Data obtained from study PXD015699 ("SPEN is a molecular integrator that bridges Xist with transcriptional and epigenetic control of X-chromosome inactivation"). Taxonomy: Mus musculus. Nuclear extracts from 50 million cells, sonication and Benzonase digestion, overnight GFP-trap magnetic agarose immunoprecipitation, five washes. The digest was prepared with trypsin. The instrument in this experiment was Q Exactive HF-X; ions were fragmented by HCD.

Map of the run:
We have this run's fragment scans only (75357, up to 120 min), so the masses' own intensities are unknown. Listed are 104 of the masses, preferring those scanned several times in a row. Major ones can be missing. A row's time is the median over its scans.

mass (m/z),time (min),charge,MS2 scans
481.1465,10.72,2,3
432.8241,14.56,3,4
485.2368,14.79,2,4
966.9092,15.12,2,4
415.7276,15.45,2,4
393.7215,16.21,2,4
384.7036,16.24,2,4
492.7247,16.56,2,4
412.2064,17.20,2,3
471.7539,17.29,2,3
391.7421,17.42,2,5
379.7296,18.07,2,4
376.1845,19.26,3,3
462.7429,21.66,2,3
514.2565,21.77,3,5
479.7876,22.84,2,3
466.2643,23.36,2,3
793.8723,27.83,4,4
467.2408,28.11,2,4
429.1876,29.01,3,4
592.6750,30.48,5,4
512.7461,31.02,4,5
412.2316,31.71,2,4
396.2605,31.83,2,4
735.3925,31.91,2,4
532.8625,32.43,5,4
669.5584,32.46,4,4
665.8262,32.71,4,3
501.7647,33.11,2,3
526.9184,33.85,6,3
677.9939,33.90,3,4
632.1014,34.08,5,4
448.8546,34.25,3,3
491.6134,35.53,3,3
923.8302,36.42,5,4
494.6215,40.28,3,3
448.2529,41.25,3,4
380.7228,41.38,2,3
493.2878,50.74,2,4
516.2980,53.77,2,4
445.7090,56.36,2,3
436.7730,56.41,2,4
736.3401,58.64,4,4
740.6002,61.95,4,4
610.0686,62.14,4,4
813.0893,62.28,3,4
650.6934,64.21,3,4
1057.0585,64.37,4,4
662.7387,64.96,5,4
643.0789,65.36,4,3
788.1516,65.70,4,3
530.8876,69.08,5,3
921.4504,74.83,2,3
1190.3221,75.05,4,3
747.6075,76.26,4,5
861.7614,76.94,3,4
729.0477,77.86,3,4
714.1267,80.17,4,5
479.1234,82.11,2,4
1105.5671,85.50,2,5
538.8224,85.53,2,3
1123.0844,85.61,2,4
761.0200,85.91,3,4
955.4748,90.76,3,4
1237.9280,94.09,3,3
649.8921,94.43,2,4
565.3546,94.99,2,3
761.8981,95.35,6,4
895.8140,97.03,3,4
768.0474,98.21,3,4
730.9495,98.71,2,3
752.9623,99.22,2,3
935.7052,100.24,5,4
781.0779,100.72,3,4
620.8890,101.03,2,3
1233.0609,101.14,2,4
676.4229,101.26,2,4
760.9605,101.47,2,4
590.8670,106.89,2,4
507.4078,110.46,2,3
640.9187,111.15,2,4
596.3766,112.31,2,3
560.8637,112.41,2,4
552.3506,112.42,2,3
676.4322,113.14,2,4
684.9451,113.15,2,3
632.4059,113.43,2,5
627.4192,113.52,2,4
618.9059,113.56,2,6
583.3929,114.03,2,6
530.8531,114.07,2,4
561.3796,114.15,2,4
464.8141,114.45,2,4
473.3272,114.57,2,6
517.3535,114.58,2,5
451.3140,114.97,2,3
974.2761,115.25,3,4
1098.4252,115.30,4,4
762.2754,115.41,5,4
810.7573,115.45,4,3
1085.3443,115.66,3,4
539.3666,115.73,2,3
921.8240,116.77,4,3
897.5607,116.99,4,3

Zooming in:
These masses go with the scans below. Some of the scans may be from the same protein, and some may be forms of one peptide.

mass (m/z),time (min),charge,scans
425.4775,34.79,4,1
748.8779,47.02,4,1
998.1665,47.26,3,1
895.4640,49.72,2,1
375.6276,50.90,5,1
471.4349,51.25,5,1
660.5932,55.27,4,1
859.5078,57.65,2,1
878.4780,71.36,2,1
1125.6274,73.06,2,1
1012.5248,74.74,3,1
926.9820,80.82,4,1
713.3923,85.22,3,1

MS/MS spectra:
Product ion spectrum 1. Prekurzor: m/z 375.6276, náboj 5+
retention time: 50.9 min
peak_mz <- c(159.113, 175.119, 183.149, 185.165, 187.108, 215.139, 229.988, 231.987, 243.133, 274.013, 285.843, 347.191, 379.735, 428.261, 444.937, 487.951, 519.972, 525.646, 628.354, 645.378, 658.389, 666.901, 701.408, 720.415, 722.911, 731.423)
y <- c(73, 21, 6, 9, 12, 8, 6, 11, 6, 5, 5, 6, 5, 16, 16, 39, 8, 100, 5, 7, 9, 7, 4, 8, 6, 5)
Marked peaks:
- 175.119: y1 +R
- 645.378: y5
- 379.735: y6^2 +I
- 428.261: y7^2 +P
- 285.843: y7^3
- 666.901: y11^2
- 444.937: y11^3
- 731.423: y12^2 +E
- 487.951: y12^3
- 525.646: y13^3 +L
- 628.354: y5-NH3
- 658.389: y11-NH3^2
- 722.911: y12-NH3^2
- 720.415: b13-NH3^2
- 159.113: int. SV-CO
- 187.108: int. SV
- 215.139: int. LE-CO
- 243.133: int. LE
Rank 1: ISVLEALRHPIQVSRR
Certainty: very likely
Other candidates: n/a

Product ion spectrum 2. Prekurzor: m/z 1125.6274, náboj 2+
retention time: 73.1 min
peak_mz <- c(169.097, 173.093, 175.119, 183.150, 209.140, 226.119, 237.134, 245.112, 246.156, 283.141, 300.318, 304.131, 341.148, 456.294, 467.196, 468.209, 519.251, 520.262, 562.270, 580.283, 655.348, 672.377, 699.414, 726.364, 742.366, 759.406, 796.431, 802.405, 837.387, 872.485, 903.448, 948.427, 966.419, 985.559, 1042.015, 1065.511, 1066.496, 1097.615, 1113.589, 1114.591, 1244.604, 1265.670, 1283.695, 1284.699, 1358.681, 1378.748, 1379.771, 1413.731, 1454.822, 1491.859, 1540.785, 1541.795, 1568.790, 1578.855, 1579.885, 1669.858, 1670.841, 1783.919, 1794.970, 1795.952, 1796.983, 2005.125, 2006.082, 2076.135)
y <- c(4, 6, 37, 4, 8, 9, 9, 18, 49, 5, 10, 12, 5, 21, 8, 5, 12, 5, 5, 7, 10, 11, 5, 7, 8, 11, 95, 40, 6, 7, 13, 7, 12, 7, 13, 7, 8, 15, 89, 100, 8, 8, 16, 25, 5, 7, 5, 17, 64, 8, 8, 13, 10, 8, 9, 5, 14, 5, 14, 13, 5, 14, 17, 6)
Marked peaks:
- 175.119: y1 +R
- 246.156: y2 +A
- 672.377: y6
- 759.406: y7 +S
- 872.485: y8 +L
- 985.559: y9 +I
- 1454.822: y14
- 1794.970: y17 +PQD
- 456.294: b4
- 796.431: b7 +PQD
- 1265.670: b12
- 1378.748: b13 +I
- 1491.859: b14 +L
- 1578.855: b15 +S
- 2005.125: b19
- 2076.135: b20 +A
- 655.348: y6-NH3
- 742.366: y7-NH3
- 341.148: int. PQD
Rank 1: LVSRPQDALEGVILSPSLEAR
Certainty: very likely
Other candidates: n/a

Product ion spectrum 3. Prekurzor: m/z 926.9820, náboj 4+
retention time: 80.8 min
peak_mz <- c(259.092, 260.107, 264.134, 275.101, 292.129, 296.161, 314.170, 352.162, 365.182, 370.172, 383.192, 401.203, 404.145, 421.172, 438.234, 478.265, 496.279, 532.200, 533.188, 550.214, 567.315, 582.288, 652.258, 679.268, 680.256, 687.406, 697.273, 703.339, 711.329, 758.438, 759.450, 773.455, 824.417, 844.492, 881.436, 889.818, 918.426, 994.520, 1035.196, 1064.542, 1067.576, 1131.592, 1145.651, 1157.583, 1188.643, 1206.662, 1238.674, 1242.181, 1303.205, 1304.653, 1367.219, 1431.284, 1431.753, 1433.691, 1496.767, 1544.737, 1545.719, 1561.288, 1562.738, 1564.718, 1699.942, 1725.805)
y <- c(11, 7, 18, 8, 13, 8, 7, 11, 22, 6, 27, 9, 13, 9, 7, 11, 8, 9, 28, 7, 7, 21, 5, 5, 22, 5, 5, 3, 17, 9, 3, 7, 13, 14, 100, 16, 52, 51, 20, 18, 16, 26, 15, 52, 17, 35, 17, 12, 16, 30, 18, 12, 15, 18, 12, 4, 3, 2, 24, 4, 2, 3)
Marked peaks:
- 687.406: y6
- 758.438: y7 +A
- 1067.576: y18^2
- 1131.592: y19^2 +Q
- 1238.674: y21^2 +TL
- 1367.219: y23^2 +EQ
- 1496.767: y25^2 +MQ
- 1064.542: y27^3 +AQ
- 314.170: b3 +EAL
- 401.203: b4 +S
- 296.161: b3-H2O
- 383.192: b4-H2O
- 496.279: b5-H2O
- 567.315: b6-H2O
Rank 1: EALSLAQMQEQTLQLEQQSKLKEYEAAVEQLK
Certainty: very likely
Other candidates: n/a
Looks chimeric with: QYEEFYIGLEGSFGSK [z=2] - b2 292.129, b3 421.172, y4 438.234, b4 550.214, y6 582.288, y7 711.329, y8 824.417, y9 881.436, y10 994.520, y11 1157.583, y12 1304.653, y13 1433.691, y14 1562.738, y15 1725.805

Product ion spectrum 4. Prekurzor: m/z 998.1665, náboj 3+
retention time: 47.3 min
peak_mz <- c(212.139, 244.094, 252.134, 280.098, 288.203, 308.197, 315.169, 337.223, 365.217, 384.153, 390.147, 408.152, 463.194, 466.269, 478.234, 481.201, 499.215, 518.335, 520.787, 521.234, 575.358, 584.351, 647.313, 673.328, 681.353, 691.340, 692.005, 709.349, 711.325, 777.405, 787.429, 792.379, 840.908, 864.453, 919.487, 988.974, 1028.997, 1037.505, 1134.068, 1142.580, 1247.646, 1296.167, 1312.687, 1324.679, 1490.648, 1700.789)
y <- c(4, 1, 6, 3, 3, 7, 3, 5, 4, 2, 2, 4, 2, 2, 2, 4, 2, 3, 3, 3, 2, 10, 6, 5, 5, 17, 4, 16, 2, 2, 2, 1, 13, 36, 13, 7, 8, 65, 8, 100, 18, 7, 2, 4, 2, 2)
Marked peaks:
- 584.351: y5
- 520.787: y10^2
- 792.379: y17^2
- 840.908: y18^2 +P
- 988.974: y21^2 +PAQ
- 1037.505: y22^2 +P
- 1142.580: y24^2 +PL
- 1247.646: y26^2 +PL
- 1296.167: y27^2 +P
- 1324.679: y28^2 +G
- 244.094: b3 +GEG
- 499.215: b6 +TGP
- 709.349: b8 +PL
- 919.487: b10 +PL
- 1312.687: b14
- 1028.997: y22-NH3^2
- 1134.068: y24-NH3^2
- 384.153: b5-H2O
- 481.201: b6-H2O
- 691.340: b8-H2O
- 681.353: a8
- 252.134: int. GPP
- 308.197: int. PPL
- 365.217: int. GPPL
- 518.335: int. PPLPL
Rank 1: GEGTGPPLPLPPAQPGAEGGGDRGAGDRPSPK
Certainty: very likely
Other candidates: n/a

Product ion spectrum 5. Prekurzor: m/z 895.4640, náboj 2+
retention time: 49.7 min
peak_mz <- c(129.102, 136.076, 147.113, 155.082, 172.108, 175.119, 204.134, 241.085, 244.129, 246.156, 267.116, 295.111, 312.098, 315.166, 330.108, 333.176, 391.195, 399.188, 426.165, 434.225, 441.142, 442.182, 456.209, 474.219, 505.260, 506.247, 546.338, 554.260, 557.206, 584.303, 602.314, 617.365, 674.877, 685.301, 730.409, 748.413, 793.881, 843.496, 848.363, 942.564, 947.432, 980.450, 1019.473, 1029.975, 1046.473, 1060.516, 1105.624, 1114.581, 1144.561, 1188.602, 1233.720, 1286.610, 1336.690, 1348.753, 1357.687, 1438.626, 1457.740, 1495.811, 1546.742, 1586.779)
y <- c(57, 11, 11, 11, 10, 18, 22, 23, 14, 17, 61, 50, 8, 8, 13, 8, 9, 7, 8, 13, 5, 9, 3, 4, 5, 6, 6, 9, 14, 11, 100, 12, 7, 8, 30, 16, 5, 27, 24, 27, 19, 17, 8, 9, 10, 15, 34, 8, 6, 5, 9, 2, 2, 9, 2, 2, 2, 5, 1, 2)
Marked peaks:
- 147.113: y1 +K
- 204.134: y2 +G
- 333.176: y3 +E
- 434.225: y4 +T
- 505.260: y5 +A
- 602.314: y6 +P
- 730.409: y7 +K
- 843.496: y8 +L
- 942.564: y9 +V
- 1105.624: y10 +Y
- 1233.720: y11 +K
- 617.365: y11^2
- 1348.753: y12 +D
- 674.877: y12^2
- 1495.811: y13 +F
- 748.413: y13^2
- 295.111: b2 +MY
- 442.182: b3 +F
- 557.206: b4 +D
- 685.301: b5 +K
- 848.363: b6 +Y
- 947.432: b7 +V
- 474.219: b7^2
- 1060.516: b8 +L
- 1188.602: b9 +K
- 1457.740: b12 +PAT
- 1586.779: b13 +E
- 129.102: y1-H2O
- 315.166: y3-H2O
- 584.303: y6-H2O
- 267.116: a2
- 244.129: int. DK
- 391.195: int. FDK
- 399.188: int. PATE
- 426.165: int. YFD
- 456.209: int. PATEG
- 554.260: int. YFDK
- 136.076: imm. Y
Rank 1: MYFDKYVLKPATEGK
Certainty: near certain
Other candidates: n/a

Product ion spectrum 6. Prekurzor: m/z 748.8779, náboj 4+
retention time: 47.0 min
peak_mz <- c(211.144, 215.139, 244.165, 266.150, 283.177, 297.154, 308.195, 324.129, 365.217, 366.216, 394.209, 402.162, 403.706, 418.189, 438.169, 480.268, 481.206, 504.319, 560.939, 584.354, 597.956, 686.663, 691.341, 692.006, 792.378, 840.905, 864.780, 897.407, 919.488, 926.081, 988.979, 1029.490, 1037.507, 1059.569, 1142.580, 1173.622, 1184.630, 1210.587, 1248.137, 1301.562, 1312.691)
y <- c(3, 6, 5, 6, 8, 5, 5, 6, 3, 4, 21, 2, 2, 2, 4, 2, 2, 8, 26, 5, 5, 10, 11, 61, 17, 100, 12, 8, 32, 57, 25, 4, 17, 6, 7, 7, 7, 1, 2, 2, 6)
Same neutral mass as scan 4, in a different charge state and at about the same time. Shared peaks include scan 4's b10, b14, y5, y17^2, y18^2, y21^2, y22^2 and y24^2.
Marked peaks:
- 244.165: y2 +PK
- 584.354: y5 +RPS
- 792.378: y17^2
- 840.905: y18^2 +P
- 560.939: y18^3
- 988.979: y21^2 +PAQ
- 1037.507: y22^2 +P
- 692.006: y22^3
- 1142.580: y24^2 +PL
- 402.162: b5
- 919.488: b10
- 1184.630: b13 +PPA
- 1312.691: b14 +Q
- 481.206: b6-H2O
- 691.341: b8-H2O
- 211.144: int. PL
- 266.150: int. PPA
- 297.154: int. PAQ
- 308.195: int. PPL
- 365.217: int. GPPL
- 394.209: int. PPAQ
Rank 1: GEGTGPPLPLPPAQPGAEGGGDRGAGDRPSPK
Certainty: very likely
Other candidates: n/a

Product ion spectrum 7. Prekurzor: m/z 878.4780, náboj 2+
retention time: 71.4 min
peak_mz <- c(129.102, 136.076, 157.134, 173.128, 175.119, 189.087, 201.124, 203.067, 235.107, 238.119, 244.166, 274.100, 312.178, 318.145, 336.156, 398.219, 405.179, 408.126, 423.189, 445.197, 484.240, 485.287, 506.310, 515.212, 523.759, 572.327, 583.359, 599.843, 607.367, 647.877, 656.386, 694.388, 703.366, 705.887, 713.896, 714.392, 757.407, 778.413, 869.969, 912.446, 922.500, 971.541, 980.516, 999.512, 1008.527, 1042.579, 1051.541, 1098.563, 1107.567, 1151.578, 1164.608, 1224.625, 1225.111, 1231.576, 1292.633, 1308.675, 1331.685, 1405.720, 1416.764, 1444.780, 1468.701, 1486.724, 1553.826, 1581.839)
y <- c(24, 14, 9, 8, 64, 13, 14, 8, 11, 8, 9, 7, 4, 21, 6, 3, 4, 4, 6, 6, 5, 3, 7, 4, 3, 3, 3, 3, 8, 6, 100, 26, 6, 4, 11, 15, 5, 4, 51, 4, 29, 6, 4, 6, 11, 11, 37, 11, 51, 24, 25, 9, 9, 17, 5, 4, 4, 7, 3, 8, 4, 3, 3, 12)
Marked peaks:
- 175.119: y1 +R
- 312.178: y2 +H
- 572.327: y4 +FL
- 757.407: y6 +NA
- 971.541: y8 +TL
- 1042.579: y9 +A
- 599.843: y10^2 +R
- 656.386: y11^2 +L
- 713.896: y12^2 +D
- 778.413: y13^2 +E
- 201.124: b2 +IS
- 445.197: b4 +ED
- 1331.685: b12
- 1444.780: b13 +L
- 1581.839: b14 +H
- 647.877: y11-NH3^2
- 173.128: a2
- 869.969: prec-NH3^2
- 398.219: int. FLH
- 714.392: y12^2 iso1
Rank 1: ISEDLRATLNAFLHR
Certainty: near certain
Other candidates: n/a
Looks chimeric with: STFSPTPRPEMPGTVEVESTFLAR [z=3] - b2 189.087, b3 336.156, b4 423.189, y4 506.310, y6 694.388, y8 922.500, y9 1051.541, b11 1231.576, y12 1308.675

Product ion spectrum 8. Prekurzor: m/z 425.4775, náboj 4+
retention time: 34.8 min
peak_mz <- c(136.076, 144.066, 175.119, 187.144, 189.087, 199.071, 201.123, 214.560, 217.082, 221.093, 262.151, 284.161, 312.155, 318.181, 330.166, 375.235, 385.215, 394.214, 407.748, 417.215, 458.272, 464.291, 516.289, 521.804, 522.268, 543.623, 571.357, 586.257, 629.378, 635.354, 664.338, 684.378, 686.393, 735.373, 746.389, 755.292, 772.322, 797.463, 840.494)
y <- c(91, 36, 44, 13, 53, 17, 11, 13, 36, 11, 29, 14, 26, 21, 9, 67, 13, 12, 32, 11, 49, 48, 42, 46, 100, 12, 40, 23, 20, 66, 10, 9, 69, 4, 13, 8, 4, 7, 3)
Marked peaks:
- 175.119: y1 +R
- 407.748: y6^2
- 464.291: y7^2 +I
- 521.804: y8^2 +D
- 586.257: b5
- 772.322: b7 +AD
- 684.378: y5-NH3
- 797.463: y6-NH3
- 755.292: b7-NH3
Rank 1: ADRENADIIREQIR
Certainty: very likely
Other candidates: n/a

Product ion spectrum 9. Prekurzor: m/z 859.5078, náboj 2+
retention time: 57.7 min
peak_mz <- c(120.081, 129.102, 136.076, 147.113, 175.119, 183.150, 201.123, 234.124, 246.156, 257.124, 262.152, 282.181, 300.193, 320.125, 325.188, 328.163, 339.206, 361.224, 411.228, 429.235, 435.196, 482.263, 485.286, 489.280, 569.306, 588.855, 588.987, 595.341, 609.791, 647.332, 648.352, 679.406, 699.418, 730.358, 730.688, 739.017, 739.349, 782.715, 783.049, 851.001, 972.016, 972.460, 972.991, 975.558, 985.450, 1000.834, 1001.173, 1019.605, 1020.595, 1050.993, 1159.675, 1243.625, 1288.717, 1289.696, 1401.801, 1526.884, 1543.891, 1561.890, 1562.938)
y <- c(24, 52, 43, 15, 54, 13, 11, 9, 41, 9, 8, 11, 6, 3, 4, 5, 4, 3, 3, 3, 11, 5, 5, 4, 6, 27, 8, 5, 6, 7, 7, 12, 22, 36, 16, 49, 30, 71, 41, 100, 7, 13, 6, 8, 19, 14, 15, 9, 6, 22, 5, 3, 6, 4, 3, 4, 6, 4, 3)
Against scan 1, this peptide measures about 156.10 Da lighter. Recurring here: that scan's y1. Shifted by that mass, divided by the ion's charge: that scan's y5 to 489.280 (y4 here), y11^2 to 588.855 (y10^2 here).
Marked peaks:
- 175.119: y1 +R
- 262.152: y2 +S
- 361.224: y3 +V
- 489.280: y4 +Q
- 699.418: y6 +PI
- 588.855: y10^2
- 201.123: b2 +IS
- 300.193: b3 +V
- 1019.605: b9
- 679.406: b12^2 +PIQ
- 1543.891: b14 +VS
- 975.558: y8-NH3
- 1159.675: y10-NH3
- 1288.717: y11-NH3
- 1401.801: y12-NH3
- 282.181: b3-H2O
- 1526.884: b14-NH3
- 851.001: prec-NH3^2
- 339.206: int. PIQ
- 429.235: int. SVLE
Rank 1: ISVLEALRHPIQVSR
Certainty: near certain
Other candidates: n/a

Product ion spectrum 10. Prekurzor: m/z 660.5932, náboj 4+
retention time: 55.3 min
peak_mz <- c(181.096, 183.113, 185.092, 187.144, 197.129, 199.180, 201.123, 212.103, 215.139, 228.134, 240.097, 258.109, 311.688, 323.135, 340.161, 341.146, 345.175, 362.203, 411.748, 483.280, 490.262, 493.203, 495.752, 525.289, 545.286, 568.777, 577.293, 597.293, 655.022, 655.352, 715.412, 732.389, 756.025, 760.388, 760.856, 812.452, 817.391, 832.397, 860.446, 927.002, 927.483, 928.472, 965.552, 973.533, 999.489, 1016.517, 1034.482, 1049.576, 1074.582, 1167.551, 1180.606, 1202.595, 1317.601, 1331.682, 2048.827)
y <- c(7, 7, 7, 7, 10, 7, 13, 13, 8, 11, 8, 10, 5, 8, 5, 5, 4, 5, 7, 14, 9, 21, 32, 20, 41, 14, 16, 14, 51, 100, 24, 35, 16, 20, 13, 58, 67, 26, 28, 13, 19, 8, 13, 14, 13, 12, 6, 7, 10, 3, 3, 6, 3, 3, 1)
Marked peaks:
- 362.203: y3 +QSK
- 490.262: y4 +Q
- 732.389: y6 +LE
- 860.446: y7 +Q
- 973.533: y8 +L
- 1074.582: y9 +T
- 1331.682: y11 +EQ
- 1049.576: b10
- 525.289: b10^2
- 1180.606: b11 +M
- 345.175: y3-NH3
Rank 1: HAKEALSLAQMQEQTLQLEQQSK
Certainty: very likely
Other candidates: n/a

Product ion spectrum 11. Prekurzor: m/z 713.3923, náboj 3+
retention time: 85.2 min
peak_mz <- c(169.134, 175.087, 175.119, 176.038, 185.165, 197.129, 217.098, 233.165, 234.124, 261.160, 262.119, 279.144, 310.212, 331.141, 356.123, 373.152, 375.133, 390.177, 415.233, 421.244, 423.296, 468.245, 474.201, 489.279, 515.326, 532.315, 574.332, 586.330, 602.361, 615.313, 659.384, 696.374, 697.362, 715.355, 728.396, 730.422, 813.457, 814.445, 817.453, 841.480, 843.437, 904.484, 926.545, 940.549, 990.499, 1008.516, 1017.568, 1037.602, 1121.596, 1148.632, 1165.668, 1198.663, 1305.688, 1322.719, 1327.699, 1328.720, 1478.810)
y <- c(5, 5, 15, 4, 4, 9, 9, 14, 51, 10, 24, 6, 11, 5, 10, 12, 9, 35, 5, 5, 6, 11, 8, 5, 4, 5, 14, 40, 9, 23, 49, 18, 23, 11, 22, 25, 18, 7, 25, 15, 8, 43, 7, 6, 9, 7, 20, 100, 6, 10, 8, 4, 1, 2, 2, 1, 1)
Marked peaks:
- 175.119: y1 +R
- 515.326: y4 +QLV
- 602.361: y5 +S
- 659.384: y6 +G
- 730.422: y7 +A
- 817.453: y8 +S
- 904.484: y9 +S
- 1017.568: y10 +L
- 261.160: b2 +FL
- 532.315: b5 +TAV
- 1008.516: b10
- 1121.596: b11 +I
- 415.233: b4-H2O
- 843.437: b9-H2O
- 990.499: b10-H2O
- 233.165: a2
Rank 1: FLTAVQGGSFILSSAGSQLVR
Certainty: likely
Other candidates: n/a

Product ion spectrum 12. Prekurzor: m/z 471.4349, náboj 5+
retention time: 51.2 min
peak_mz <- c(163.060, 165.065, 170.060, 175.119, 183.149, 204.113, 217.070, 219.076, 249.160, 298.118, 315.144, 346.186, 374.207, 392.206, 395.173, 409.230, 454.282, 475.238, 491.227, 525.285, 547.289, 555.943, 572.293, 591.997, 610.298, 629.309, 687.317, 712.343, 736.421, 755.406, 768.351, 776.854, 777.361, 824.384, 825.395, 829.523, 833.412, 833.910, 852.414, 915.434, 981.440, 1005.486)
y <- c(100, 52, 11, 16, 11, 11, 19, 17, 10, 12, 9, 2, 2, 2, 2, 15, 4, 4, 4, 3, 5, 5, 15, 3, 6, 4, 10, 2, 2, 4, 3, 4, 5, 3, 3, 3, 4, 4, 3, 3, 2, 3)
Marked peaks:
- 175.119: y1 +R
- 409.230: y3 +PH
- 572.293: y4 +Y
- 687.317: y5 +D
- 824.384: y6 +H
- 712.343: y11^2
- 475.238: y11^3
- 776.854: y12^2 +E
- 833.412: y13^2 +L
- 555.943: y13^3
- 610.298: y14^3 +Y
- 315.144: b2 +WQ
- 525.285: b4 +PL
- 833.910: b13^2
- 392.206: y3-NH3
- 768.351: y12-NH3^2
- 298.118: b2-NH3
- 395.173: b3-NH3
- 825.395: b13-NH3^2
- 374.207: int. PLY
- 777.361: y12^2 iso1
Rank 1: WQPLYLEIRNESHDYPHR
Certainty: near certain
Other candidates: n/a

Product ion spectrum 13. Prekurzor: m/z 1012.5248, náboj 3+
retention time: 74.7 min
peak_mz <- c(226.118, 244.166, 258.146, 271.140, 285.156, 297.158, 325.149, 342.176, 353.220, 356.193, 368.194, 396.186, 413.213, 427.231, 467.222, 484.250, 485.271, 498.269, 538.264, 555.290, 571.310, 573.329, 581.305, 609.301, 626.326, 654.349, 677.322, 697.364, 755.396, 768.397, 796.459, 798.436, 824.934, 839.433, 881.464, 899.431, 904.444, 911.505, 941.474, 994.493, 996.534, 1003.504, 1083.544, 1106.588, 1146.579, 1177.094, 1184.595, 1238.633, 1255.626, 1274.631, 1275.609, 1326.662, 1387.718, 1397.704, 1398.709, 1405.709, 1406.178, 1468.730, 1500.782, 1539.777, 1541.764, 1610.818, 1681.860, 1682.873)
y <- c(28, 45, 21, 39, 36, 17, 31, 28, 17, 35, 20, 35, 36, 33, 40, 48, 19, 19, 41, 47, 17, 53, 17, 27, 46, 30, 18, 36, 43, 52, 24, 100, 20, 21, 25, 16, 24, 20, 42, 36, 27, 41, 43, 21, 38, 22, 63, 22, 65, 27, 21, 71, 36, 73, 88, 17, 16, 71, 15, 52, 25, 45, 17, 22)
Marked peaks:
- 677.322: y6
- 904.444: y8 +NI
- 1146.579: y10 +LE
- 1274.631: y11 +Q
- 1387.718: y12 +L
- 1500.782: y13 +L
- 1398.709: b12
- 768.397: b13^2 +H
- 824.934: b14^2 +L
- 881.464: b15^2 +L
Rank 1: LLSEDVKSYYTVHLLQLENINTGETR
Certainty: very likely
Other candidates: n/a
Looks chimeric with: QAAAAAAAAAATAAWTGTTFTK [z=2] - b3 271.140, b4 342.176, b5 413.213, b6 484.250, b7 555.290, b8 626.326, y6 654.349, b9 697.364, y7 755.396, b11 839.433, y8 941.474, y10 1083.544, y11 1184.595, y12 1255.626, y13 1326.662, y14 1397.704, y16 1539.777, y17 1610.818, y18 1681.860

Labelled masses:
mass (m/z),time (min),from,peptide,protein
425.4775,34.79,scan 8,ADRENADIIREQIR,Atad3a
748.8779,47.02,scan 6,GEGTGPPLPLPPAQPGAEGGGDRGAGDRPSPK,Atad3a
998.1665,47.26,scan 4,GEGTGPPLPLPPAQPGAEGGGDRGAGDRPSPK,Atad3a
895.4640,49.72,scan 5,MYFDKYVLKPATEGK,Atad3a
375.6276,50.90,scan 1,ISVLEALRHPIQVSRR,Atad3a
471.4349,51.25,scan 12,WQPLYLEIRNESHDYPHR,Ptpn2
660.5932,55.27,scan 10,HAKEALSLAQMQEQTLQLEQQSK,Atad3a
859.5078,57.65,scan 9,ISVLEALRHPIQVSR,Atad3a
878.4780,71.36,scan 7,ISEDLRATLNAFLHR,Atad3a
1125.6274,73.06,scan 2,LVSRPQDALEGVILSPSLEAR,Atad3a
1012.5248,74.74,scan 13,LLSEDVKSYYTVHLLQLENINTGETR,Ptpn2
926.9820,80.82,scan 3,EALSLAQMQEQTLQLEQQSKLKEYEAAVEQLK,Atad3a
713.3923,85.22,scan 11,FLTAVQGGSFILSSAGSQLVR (uncertain),-

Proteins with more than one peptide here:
- Scans 1, 2, 3, 4, 5, 6, 7, 8, 9 and 10: 9 peptides of ATPase family AAA domain-containing protein 3A (Atad3a, Q925I1). These scans cover residues 12-43, 69-103, 198-211, 290-326, 424-438 and 486-500 of its 591 residues.
- Scans 12 and 13: 2 peptides of Tyrosine-protein phosphatase non-receptor type 2 (Ptpn2, Q06180). These scans cover residues 18-35 and 145-170 of its 406 residues.